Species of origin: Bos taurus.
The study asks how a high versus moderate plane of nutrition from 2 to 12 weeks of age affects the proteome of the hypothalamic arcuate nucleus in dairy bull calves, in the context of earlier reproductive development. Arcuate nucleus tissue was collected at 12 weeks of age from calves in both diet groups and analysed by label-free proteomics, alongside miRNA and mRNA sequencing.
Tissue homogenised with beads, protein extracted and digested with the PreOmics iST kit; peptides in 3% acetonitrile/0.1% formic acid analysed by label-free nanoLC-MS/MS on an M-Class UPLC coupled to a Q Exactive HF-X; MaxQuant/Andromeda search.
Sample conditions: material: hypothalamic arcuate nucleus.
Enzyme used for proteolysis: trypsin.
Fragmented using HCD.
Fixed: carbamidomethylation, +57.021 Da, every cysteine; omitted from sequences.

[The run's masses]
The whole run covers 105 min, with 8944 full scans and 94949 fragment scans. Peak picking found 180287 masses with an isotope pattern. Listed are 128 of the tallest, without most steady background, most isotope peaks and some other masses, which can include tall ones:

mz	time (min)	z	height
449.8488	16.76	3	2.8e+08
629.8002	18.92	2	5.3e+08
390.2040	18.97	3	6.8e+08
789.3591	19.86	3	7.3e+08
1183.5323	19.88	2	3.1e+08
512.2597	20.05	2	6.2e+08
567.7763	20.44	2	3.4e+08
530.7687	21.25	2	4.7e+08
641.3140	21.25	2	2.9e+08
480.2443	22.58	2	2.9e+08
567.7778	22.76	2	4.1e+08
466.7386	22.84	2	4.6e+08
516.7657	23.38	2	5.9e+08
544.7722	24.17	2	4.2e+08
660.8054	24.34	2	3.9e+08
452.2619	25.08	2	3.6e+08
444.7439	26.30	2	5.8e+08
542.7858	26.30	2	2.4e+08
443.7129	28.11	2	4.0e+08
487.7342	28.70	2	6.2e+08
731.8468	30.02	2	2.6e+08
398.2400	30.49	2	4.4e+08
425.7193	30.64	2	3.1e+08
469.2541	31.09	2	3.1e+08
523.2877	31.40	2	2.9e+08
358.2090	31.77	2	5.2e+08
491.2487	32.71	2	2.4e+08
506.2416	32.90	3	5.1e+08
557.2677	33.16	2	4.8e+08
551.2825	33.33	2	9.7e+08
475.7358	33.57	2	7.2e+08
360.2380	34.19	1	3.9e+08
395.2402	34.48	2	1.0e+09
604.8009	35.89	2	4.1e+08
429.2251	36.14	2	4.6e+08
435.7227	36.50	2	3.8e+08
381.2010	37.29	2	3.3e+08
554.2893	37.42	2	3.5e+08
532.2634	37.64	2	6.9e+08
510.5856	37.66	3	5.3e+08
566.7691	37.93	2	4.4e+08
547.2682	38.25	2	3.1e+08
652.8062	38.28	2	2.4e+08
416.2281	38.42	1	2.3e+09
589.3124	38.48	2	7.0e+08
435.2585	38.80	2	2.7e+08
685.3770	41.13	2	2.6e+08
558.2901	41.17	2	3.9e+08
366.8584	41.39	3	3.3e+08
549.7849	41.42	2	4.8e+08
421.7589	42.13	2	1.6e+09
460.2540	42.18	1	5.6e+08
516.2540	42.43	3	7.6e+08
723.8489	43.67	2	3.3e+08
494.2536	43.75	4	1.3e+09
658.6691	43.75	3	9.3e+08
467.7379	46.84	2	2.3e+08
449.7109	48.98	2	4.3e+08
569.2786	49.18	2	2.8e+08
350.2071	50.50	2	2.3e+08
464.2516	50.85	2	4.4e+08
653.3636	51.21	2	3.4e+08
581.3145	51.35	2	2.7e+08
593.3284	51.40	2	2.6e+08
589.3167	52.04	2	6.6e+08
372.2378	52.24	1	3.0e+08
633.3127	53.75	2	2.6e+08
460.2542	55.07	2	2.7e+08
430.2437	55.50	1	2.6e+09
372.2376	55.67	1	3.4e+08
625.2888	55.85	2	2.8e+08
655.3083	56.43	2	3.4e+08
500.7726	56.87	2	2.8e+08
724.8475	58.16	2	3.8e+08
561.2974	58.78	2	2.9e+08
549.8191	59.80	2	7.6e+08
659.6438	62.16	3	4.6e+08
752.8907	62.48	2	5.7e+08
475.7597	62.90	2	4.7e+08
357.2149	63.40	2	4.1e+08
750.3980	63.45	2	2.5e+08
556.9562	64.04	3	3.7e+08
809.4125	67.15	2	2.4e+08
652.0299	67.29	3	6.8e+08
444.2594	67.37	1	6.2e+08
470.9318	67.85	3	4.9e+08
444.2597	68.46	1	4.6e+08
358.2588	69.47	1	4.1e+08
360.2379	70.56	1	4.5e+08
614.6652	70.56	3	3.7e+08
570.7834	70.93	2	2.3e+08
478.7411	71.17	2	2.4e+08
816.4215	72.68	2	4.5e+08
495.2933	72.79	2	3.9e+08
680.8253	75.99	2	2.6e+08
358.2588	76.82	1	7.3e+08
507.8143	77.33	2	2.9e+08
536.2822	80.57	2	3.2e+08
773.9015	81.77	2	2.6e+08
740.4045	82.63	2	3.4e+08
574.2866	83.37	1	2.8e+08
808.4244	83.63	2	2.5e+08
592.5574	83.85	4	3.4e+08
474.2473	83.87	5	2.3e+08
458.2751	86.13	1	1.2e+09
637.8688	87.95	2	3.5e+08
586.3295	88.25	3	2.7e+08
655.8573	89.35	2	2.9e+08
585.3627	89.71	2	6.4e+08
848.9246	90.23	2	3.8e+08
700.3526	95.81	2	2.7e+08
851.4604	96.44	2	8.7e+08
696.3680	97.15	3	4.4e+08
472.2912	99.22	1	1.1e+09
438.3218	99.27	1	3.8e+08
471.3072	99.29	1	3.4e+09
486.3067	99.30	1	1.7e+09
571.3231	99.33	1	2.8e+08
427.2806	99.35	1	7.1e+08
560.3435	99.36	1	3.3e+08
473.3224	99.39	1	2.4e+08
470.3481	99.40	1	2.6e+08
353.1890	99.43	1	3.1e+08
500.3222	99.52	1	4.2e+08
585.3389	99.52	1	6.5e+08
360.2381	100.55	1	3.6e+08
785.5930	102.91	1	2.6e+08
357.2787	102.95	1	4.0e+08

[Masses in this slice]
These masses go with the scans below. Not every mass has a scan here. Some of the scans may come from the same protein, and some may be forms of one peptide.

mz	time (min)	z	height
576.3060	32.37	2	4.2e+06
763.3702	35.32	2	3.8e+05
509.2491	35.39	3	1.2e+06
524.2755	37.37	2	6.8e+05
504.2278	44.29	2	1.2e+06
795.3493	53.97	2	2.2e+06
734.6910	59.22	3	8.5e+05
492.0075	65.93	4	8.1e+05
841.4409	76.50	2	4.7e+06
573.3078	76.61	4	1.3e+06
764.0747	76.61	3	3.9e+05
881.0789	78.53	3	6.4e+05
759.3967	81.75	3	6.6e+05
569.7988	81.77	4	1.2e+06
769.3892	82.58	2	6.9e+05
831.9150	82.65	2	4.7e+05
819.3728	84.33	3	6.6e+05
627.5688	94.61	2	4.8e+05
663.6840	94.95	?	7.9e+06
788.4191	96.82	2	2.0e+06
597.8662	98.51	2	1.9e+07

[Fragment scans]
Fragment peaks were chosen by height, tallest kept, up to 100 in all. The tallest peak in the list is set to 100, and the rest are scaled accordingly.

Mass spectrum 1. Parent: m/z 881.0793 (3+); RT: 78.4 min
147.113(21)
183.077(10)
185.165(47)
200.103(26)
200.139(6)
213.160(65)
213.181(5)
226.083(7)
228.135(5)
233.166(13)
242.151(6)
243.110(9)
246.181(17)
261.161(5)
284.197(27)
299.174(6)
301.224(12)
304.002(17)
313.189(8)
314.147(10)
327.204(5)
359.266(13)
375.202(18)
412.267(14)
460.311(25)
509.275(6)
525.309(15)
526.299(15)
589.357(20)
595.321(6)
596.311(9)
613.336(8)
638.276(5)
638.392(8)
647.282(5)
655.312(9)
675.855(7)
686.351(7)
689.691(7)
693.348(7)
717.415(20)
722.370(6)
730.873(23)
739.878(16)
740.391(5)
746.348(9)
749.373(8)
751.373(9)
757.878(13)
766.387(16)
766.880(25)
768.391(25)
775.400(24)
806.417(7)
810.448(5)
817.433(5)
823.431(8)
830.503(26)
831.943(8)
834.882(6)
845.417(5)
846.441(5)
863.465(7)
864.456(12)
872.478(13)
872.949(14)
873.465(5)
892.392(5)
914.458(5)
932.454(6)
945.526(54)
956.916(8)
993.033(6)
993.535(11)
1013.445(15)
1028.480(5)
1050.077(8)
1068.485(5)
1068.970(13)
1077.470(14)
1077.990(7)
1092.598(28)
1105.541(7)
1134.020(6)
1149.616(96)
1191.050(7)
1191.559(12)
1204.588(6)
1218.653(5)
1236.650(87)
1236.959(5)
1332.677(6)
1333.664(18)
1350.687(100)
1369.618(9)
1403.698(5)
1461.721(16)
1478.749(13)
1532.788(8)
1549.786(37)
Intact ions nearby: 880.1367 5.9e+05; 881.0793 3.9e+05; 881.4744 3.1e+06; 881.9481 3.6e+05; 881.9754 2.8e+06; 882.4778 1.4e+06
Peak assignments:
147.11 → y1
375.20 → b3
1013.45 → y17^2+
1077.47 → y9
233.17 → a2
1068.97 → y18-17^2+
1191.56 → y20^2+ M+1
956.92 → y16^2+
1191.05 → y20^2+
1134.02 → y19^2+
834.88 → y14^2+
261.16 → b2
892.39 → y15^2+
1068.49 → y18-18^2+
Best hit: IFNIQLEDEGIYECEAENNRGK, probability 0.90
Protein: Contactin-1 (CNTN1, Q28106)

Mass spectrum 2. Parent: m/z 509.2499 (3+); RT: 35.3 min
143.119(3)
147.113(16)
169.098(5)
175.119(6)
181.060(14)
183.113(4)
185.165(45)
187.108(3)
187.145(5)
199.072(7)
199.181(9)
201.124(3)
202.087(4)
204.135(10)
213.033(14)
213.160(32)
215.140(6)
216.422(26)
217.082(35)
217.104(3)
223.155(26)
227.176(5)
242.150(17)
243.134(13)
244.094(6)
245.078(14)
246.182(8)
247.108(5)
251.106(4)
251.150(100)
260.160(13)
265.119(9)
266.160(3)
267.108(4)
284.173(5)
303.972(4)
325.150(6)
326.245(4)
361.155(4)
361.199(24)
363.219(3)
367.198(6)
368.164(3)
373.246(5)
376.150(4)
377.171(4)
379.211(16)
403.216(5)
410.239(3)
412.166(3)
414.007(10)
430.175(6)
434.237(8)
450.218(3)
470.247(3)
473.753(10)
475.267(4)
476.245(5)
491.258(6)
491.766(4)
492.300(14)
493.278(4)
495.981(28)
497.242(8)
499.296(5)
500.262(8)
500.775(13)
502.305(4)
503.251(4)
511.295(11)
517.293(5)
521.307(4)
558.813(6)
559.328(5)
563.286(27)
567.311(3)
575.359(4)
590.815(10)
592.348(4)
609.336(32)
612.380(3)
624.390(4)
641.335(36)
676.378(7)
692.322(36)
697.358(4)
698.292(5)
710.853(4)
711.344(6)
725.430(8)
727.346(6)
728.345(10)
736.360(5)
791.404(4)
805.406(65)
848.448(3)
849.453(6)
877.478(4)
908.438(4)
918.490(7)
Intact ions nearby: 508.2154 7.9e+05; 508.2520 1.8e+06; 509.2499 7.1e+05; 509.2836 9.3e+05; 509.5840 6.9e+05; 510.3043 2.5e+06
Peak assignments:
641.34 → y11^2+
217.08 → a2
609.34 → y11-64^2+
147.11 → y1
245.08 → b2
590.82 → y10^2+
246.18 → y2
676.38 → y6-17
558.81 → y10-64^2+
517.29 → y9^2+
521.31 → y4
592.35 → y5
503.25 → precursor-18^3+
877.48 → y8
Best hit: DETM(+15.99)RPSTAFQVK, probability 0.90
Protein: Contactin-1 (CNTN1, Q28106)
Looks chimeric with: EHYPNGVCTVYGK (3+, m/z 508.57): y2 204.14, b2 267.11, y3 367.20, b3 430.18, y5 567.31, b6 698.29, y6 727.35

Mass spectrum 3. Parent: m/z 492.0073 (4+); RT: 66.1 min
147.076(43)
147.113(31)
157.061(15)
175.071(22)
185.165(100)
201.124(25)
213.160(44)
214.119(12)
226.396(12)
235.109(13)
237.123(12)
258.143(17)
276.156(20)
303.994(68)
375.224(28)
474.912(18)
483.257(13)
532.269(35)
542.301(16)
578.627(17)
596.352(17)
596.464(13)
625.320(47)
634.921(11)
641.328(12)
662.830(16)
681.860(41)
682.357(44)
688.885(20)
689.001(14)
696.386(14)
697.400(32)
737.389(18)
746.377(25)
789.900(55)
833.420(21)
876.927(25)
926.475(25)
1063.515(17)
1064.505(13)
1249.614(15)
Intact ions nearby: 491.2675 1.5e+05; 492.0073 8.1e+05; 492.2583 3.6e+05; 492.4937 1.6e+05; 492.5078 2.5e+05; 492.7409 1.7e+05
Peak assignments:
185.17 → a2
789.90 → y13^2+
625.32 → y10^2+
213.16 → b2
682.36 → y11^2+ M+1
147.08 → internal-SS-28
681.86 → y11^2+
532.27 → y8^2+
147.11 → y1
375.22 → y3
876.93 → y15^2+
201.12 → internal-LS
926.48 → y7
175.07 → internal-SS
833.42 → y14^2+
276.16 → y2
737.39 → y12-18^2+
258.14 → y2-18
157.06 → internal-SS-18
Best hit: VLSSSEISVHWEHVVEK, probability 0.99
Protein: Contactin-1 (CNTN1, Q28106)

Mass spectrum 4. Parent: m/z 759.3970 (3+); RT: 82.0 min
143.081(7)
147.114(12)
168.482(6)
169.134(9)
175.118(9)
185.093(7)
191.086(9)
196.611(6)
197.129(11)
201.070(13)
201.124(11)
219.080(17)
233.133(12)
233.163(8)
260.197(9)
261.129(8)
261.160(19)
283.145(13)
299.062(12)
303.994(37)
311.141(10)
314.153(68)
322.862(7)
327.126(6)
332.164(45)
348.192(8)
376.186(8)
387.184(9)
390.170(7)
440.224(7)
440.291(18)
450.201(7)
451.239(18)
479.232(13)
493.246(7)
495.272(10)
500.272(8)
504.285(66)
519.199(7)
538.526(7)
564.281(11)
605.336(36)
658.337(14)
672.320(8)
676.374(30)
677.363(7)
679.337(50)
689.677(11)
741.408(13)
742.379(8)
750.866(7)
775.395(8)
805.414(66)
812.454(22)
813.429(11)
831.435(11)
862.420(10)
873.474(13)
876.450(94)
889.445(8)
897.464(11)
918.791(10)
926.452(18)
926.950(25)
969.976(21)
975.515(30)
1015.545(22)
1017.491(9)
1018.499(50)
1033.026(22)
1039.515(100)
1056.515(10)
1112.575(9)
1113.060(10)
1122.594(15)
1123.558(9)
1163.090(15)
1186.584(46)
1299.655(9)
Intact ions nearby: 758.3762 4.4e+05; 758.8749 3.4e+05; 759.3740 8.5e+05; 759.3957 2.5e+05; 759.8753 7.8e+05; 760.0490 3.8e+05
Peak assignments:
805.41 → b7
1015.55 → b9
658.34 → b6
147.11 → y1
495.27 → y4
1017.49 → y8-17
677.36 → b12-17^2+
Best hit: KLGTEEFPLINQTFYPNHK, probability 0.90
Protein: Synapsin-1 (SYN1, P17599)

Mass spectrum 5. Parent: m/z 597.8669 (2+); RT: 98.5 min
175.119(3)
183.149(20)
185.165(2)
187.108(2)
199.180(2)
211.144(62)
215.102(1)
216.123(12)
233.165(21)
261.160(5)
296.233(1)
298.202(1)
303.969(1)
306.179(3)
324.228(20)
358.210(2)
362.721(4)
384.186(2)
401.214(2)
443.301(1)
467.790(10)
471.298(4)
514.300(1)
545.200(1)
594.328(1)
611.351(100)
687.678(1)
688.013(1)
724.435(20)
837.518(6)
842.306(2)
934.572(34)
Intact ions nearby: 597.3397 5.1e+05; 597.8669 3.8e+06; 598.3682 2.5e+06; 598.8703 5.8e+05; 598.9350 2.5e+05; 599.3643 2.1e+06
Peak assignments:
611.35 → y5
211.14 → internal-IP
934.57 → y8
233.17 → a2
324.23 → internal-IPL
183.15 → internal-IP-28
724.44 → y6
467.79 → y8^2+
837.52 → y7
261.16 → b2
362.72 → y6^2+
471.30 → b4
306.18 → y5^2+
175.12 → y1
401.21 → y3
384.19 → y3-17
358.21 → b3
443.30 → a4
594.33 → y5-17
514.30 → y4
Best hit: FIPLIPLPER, probability 0.99
Protein: Contactin-1 (CNTN1, Q28106)

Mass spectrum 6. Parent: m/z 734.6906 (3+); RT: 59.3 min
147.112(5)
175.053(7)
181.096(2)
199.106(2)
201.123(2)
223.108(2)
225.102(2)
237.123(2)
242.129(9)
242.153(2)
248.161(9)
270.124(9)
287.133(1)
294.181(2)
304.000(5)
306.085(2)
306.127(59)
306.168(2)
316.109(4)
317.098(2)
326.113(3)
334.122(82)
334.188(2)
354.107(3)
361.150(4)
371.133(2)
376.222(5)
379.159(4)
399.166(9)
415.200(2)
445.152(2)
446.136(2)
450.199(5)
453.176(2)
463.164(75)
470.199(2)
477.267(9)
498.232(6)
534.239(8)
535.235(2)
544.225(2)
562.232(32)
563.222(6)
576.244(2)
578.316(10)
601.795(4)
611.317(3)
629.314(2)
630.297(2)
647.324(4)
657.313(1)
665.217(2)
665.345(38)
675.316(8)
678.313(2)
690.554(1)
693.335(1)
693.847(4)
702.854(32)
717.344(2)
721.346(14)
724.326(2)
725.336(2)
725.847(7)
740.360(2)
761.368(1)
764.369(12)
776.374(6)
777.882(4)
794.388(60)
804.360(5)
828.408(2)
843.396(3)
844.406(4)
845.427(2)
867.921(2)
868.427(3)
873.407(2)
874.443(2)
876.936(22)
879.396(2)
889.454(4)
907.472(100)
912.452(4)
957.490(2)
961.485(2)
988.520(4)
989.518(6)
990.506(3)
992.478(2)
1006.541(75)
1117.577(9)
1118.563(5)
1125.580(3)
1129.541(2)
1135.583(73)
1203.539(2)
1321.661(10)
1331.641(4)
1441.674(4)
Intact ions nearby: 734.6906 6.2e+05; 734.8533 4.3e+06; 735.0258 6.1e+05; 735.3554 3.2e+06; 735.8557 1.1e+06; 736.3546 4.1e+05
Peak assignments:
876.94 → y18^2+
721.35 → y15^2+
764.37 → y8
450.20 → b4
361.15 → b3-18
379.16 → b3
912.45 → y19^2+
1441.67 → y15
777.88 → y16^2+
868.43 → y18-17^2+
630.30 → b6-18
828.41 → y17^2+
629.31 → y13^2+
1129.54 → y11
223.11 → a2
879.40 → y9
867.92 → y18-18^2+
992.48 → y10
761.37 → b7
Best hit: YSQAPTLPSGAHLDPYGAGSGR, probability 0.90
Protein: PTPRF interacting protein alpha 3 (PPFIA3, A0A3Q1MF33)
Looks chimeric with: M(+15.99)WEVLESTTQTK (2+, m/z 734.85): y1 147.11, y2 248.16, b2 334.12, y3 376.22, b3 463.16, y4 477.27, b4 562.23, y5 578.32, y6 665.35, b5 675.32, y7 794.39, b6 804.36, y8 907.47, y9 1006.54, y10 1135.58, y11 1321.66

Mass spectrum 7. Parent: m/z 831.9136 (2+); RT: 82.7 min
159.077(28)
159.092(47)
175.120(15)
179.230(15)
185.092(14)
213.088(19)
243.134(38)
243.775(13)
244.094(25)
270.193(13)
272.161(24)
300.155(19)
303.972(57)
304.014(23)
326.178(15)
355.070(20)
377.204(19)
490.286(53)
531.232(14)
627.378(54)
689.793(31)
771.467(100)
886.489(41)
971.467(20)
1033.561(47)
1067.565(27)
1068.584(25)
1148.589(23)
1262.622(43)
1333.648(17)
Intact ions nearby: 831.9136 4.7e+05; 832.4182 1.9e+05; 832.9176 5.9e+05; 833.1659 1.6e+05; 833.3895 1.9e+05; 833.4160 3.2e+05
Peak assignments:
771.47 → y7
490.29 → y4
1033.56 → y9
1262.62 → y11
886.49 → y8
243.13 → internal-LE
159.08 → b2
244.09 → internal-EN
272.16 → b3
1148.59 → y10
213.09 → internal-DP
377.20 → y3
185.09 → internal-DP-28
Best hit: SALENDFDPAILTEK, probability 0.99
Protein: Calcitonin-related polypeptide 3 (CALC3, Q0VBW3)

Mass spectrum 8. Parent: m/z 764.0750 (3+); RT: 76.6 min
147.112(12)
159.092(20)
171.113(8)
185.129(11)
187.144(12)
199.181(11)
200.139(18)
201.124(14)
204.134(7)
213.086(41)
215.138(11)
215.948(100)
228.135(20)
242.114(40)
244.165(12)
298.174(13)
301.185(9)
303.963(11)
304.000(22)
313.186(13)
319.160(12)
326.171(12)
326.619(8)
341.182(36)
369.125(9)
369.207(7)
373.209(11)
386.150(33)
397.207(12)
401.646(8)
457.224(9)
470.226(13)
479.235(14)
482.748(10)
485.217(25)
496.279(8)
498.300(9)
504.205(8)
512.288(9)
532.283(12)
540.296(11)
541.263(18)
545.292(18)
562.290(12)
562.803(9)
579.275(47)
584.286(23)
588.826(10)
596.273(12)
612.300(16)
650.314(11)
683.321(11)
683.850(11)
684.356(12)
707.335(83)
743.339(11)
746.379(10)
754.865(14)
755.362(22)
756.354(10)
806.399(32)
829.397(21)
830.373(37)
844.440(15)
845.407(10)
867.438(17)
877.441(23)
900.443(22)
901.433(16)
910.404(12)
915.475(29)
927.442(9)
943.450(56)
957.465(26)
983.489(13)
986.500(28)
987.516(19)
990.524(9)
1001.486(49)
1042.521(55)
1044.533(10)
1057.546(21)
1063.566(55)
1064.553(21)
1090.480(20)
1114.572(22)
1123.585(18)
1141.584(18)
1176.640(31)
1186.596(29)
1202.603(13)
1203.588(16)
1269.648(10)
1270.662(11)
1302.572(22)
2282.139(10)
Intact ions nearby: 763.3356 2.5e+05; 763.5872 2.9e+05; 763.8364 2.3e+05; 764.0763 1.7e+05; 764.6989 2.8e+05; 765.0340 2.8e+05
Peak assignments:
1063.57 → b10
1001.49 → y9
1176.64 → b11
1114.57 → y10
900.44 → y8
829.40 → y7
867.44 → b8
983.49 → y9-18
532.28 → b10^2+
147.11 → y1
185.13 → b2
540.30 → b5
1044.53 → y19-18^2+
588.83 → b11^2+
482.75 → b9^2+
498.30 → y4
Best hit: ALAFHPTEPVLITASEDHTLK, probability 0.99
Protein: Striatin (STRN, A0A3Q1MGW7)
Looks chimeric with: NIGDINQDGYPDIAVGAPYDGK (3+, m/z 764.70): y2 204.13, b2 228.14, y3 319.16, y5 579.28, y6 650.31, y7 707.34, y8 806.40, y9 877.44, y10 990.52, b10 1090.48, y12 1202.60

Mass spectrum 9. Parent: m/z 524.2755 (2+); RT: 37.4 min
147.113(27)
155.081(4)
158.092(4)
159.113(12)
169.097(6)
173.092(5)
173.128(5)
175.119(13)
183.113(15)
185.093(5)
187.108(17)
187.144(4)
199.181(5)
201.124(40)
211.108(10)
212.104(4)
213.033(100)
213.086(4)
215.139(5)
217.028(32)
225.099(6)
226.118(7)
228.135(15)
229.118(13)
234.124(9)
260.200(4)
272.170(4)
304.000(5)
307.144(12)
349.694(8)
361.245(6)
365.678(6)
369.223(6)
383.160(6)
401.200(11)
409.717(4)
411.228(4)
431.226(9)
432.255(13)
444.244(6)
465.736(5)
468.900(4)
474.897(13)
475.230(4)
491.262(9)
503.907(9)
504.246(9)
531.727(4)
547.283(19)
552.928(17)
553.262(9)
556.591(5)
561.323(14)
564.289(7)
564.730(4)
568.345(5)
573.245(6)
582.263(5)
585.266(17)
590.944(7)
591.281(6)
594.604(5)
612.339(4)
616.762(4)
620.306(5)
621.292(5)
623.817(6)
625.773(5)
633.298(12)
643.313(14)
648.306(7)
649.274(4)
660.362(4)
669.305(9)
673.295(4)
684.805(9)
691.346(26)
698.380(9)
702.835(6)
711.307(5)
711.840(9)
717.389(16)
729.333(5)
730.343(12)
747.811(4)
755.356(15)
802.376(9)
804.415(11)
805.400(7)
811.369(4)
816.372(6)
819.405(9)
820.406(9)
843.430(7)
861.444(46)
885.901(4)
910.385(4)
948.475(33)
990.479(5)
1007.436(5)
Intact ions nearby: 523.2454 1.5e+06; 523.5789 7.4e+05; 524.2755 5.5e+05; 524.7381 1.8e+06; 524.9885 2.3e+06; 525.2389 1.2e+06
Peak assignments:
861.44 → y9
948.48 → y10
547.28 → y5
187.11 → b2
717.39 → y7
432.26 → y4
175.12 → y1
159.11 → a2
804.42 → y8
431.23 → y9^2+
843.43 → y9-18
226.12 → b3-18
169.10 → b2-18
465.74 → y10-18^2+
660.36 → y6
158.09 → y1-17
Best hit: VSGSGLDSLGR, probability 0.99
Protein: PTPRF interacting protein alpha 3 (PPFIA3, A0A3Q1MF33)
Looks chimeric with: DLQAEALCK (2+, m/z 524.26): y1 147.11, b2 229.12, y2 307.14, y4 491.26, y5 620.31, y6 691.35, y7 819.41

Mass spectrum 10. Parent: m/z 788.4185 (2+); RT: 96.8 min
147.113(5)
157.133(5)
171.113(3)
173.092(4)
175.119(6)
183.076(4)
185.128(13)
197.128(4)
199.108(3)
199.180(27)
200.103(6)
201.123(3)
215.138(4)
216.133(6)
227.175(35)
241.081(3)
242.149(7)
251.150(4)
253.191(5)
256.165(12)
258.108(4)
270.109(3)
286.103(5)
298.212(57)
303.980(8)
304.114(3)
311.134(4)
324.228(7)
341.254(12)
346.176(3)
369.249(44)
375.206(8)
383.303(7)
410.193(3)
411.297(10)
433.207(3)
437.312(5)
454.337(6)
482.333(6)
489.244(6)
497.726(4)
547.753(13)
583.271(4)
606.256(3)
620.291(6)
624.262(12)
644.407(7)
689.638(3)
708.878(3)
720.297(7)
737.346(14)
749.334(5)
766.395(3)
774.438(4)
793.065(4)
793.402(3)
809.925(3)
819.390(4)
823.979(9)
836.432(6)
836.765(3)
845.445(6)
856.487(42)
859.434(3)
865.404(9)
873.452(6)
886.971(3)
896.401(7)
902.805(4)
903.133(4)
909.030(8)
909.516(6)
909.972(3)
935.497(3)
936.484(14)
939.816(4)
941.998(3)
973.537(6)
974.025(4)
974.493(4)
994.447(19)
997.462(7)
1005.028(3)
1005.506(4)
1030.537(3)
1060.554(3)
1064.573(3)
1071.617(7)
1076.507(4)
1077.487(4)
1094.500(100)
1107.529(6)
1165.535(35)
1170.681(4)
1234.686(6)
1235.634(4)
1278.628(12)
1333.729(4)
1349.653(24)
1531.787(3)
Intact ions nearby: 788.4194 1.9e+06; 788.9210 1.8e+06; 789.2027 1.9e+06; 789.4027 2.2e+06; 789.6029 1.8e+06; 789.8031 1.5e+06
Peak assignments:
1094.50 → y9
298.21 → b3
369.25 → internal-LALA
227.18 → b2
1165.54 → y10
199.18 → a2
1349.65 → y12
547.75 → y9^2+
185.13 → internal-LA
256.17 → internal-ALA
1278.63 → y11
411.30 → b4
375.21 → y3
720.30 → internal-PTFEMN
383.30 → a4
896.40 → y7
620.29 → y5
489.24 → y4
482.33 → b5
454.34 → a5
157.13 → internal-LA-28
749.33 → y6
147.11 → y1
583.27 → y10^2+
606.26 → internal-PTFEM
171.11 → internal-PT-28
199.11 → internal-PT
346.18 → internal-PTF
Best hit: ILALAPTFEMNPMK, probability 0.99
Protein: Contactin-1 (CNTN1, Q28106)

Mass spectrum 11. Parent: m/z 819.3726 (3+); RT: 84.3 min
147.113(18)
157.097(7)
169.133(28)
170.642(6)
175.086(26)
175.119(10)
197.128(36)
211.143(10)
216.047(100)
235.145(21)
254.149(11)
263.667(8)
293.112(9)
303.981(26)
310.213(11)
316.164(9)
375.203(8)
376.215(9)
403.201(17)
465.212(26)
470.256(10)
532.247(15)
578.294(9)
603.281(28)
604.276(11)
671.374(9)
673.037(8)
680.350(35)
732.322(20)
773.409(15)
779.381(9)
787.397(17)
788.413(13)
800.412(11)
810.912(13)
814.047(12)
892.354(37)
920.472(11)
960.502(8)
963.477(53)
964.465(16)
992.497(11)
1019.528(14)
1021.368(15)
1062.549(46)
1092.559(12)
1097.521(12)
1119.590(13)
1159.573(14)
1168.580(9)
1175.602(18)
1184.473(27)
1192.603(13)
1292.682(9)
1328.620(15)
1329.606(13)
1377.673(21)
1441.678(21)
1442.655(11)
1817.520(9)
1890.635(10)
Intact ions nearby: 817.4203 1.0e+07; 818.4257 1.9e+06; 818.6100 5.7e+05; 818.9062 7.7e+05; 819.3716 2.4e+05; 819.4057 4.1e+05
Peak assignments:
892.35 → y7
603.28 → y5
1184.47 → y9
732.32 → y6
403.20 → y3
532.25 → y4
1159.57 → b10
175.12 → y1
375.20 → b3
Best hit: IFNIQLEDEGIYECEAENNR, probability 0.90
Protein: Contactin-1 (CNTN1, Q28106)

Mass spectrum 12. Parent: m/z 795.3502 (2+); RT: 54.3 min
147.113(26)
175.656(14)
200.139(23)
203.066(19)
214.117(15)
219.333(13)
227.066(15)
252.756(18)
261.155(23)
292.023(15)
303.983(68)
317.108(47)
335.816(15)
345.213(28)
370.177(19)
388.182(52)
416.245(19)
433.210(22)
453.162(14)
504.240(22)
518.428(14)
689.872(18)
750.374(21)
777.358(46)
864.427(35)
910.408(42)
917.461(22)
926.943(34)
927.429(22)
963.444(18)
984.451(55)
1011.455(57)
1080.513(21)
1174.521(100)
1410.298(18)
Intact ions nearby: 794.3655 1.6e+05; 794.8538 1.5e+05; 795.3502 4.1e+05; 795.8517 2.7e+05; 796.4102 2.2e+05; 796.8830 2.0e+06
Peak assignments:
1174.52 → y9
1011.46 → y8
317.11 → b4
910.41 → y7
147.11 → y1
261.16 → y2
504.24 → y4
750.37 → y6
203.07 → b2
214.12 → internal-GGV
Best hit: SDGGVYTCFVENNK, probability 0.99
Protein: Contactin-1 (CNTN1, Q28106)

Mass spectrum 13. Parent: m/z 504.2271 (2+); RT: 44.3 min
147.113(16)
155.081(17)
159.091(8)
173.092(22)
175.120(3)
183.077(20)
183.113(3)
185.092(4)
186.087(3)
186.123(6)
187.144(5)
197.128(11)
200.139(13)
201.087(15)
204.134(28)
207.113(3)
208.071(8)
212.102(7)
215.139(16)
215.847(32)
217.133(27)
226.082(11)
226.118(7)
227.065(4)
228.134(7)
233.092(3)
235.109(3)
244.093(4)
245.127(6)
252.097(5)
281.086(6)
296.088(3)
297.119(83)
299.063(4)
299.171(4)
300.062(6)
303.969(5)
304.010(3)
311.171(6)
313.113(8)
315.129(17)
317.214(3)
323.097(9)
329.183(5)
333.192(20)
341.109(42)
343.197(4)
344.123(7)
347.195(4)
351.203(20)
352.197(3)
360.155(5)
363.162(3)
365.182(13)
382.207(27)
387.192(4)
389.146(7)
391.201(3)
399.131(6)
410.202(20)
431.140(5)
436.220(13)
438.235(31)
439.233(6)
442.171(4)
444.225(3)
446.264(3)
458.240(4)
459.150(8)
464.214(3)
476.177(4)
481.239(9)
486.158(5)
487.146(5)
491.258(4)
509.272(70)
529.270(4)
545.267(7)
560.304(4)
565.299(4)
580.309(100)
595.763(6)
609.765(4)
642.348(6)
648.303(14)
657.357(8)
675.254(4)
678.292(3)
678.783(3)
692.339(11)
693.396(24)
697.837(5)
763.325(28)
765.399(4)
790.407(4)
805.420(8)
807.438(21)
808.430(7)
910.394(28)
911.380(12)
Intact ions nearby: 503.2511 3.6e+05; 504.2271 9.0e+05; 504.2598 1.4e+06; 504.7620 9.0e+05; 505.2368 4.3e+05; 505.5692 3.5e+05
Peak assignments:
763.33 → y6
910.39 → y7
217.13 → a2
333.19 → y2
147.11 → y1
648.30 → y5
159.09 → Imm-W
245.13 → b2
360.16 → b3
444.23 → y3-18
Best hit: PFDGEEWK, probability 0.55
Protein: Contactin-1 (CNTN1, Q28106), if the peptide is right

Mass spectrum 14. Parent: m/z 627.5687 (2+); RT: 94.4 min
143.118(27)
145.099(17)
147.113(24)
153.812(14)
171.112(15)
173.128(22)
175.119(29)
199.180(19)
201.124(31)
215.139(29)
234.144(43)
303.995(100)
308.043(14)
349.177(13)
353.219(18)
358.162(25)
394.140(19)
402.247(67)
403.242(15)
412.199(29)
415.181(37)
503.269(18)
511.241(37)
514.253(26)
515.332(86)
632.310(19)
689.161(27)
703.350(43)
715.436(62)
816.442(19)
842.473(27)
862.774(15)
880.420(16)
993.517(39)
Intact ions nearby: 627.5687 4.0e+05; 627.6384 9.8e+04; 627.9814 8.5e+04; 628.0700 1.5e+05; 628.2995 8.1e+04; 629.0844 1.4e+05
Peak assignments: no assignments
Best hit: none found

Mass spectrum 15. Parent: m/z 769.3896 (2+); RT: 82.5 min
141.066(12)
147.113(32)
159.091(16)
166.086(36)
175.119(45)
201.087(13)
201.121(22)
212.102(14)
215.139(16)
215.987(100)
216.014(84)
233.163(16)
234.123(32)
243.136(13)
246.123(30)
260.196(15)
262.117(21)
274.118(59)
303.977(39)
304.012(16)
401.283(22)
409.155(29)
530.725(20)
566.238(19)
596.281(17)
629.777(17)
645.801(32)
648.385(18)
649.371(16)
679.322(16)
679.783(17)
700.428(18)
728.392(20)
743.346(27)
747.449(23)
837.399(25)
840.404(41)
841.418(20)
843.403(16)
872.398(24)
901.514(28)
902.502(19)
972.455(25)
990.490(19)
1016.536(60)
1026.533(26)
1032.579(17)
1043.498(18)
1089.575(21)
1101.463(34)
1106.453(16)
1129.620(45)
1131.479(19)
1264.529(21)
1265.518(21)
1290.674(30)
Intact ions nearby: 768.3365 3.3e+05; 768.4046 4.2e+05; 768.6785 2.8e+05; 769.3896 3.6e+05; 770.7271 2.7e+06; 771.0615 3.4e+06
Peak assignments:
1016.54 → y9
175.12 → y1
1129.62 → y10
234.12 → a2
409.16 → b3
901.51 → y8
401.28 → y3
262.12 → b2
700.43 → y6
Best hit: NFM(+15.99)LDSNGELLIR, probability 0.99
Protein: Contactin-1 (CNTN1, Q28106)

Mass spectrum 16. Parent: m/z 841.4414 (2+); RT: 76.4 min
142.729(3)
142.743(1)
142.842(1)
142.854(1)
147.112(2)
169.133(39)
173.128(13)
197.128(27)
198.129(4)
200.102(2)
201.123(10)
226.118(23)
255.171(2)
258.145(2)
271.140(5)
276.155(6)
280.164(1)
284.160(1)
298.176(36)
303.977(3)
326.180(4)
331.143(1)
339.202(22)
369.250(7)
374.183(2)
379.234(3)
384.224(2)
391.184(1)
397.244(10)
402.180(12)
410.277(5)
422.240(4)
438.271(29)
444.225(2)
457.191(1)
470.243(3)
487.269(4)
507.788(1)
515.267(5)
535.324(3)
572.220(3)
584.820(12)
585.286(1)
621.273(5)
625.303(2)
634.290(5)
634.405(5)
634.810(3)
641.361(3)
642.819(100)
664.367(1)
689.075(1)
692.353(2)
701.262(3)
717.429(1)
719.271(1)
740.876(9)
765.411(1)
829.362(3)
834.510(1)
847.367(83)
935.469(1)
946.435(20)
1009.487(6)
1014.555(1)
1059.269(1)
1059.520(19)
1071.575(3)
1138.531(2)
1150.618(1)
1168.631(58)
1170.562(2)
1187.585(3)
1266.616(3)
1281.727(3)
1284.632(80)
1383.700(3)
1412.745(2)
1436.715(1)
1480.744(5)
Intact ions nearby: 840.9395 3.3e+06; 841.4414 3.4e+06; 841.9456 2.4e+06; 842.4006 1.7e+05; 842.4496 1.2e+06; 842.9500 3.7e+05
Peak assignments: no assignments
Best hit: not identified
Some peaks fit a peptide that may have been co-isolated: SLPVPQLVPETEDEK (2+, m/z 840.94): y1 147.11, b2 201.12, y2 276.16, b3 298.18, y3 391.18, b4 397.24, y5 621.27, b8 834.51, y7 847.37, y8 946.44, y9 1059.52, y10 1187.59, y11 1284.63, y12 1383.70, y13 1480.74

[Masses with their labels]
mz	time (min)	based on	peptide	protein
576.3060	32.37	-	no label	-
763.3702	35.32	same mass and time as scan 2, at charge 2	DETM(+15.99)RPSTAFQVK	CNTN1
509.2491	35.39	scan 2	DETM(+15.99)RPSTAFQVK	CNTN1
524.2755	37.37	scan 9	VSGSGLDSLGR	PPFIA3
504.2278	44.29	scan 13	PFDGEEWK (uncertain)	CNTN1, if the peptide is right
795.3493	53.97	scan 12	SDGGVYTCFVENNK	CNTN1
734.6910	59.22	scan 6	YSQAPTLPSGAHLDPYGAGSGR	PPFIA3
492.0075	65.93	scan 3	VLSSSEISVHWEHVVEK	CNTN1
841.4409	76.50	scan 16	no label	-
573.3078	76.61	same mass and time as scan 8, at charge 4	ALAFHPTEPVLITASEDHTLK	STRN
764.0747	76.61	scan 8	ALAFHPTEPVLITASEDHTLK	STRN
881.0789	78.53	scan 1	IFNIQLEDEGIYECEAENNRGK	CNTN1
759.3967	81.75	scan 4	KLGTEEFPLINQTFYPNHK	SYN1
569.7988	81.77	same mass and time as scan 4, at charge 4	KLGTEEFPLINQTFYPNHK	SYN1
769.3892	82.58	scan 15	NFM(+15.99)LDSNGELLIR	CNTN1
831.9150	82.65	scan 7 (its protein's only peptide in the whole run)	SALENDFDPAILTEK	CALC3 (rests on one peptide)
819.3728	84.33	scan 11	IFNIQLEDEGIYECEAENNR	CNTN1
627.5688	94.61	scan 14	no label	-
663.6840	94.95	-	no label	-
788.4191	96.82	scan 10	ILALAPTFEMNPMK	CNTN1
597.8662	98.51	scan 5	FIPLIPLPER	CNTN1

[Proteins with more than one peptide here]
- Scans 1, 2, 3, 5, 10, 11, 12 and 15: 8 peptides of Contactin-1 (CNTN1, Q28106). These scans cover residues 226-235, 297-318, 408-421, 477-490, 559-571, 771-783 and 819-835 of its 1018 residues. Scan 13 may belong here too.
- Scans 6 and 9: 2 peptides of PTPRF interacting protein alpha 3 (PPFIA3, A0A3Q1MF33). These scans cover residues 518-539 and 638-648 of its 1194 residues.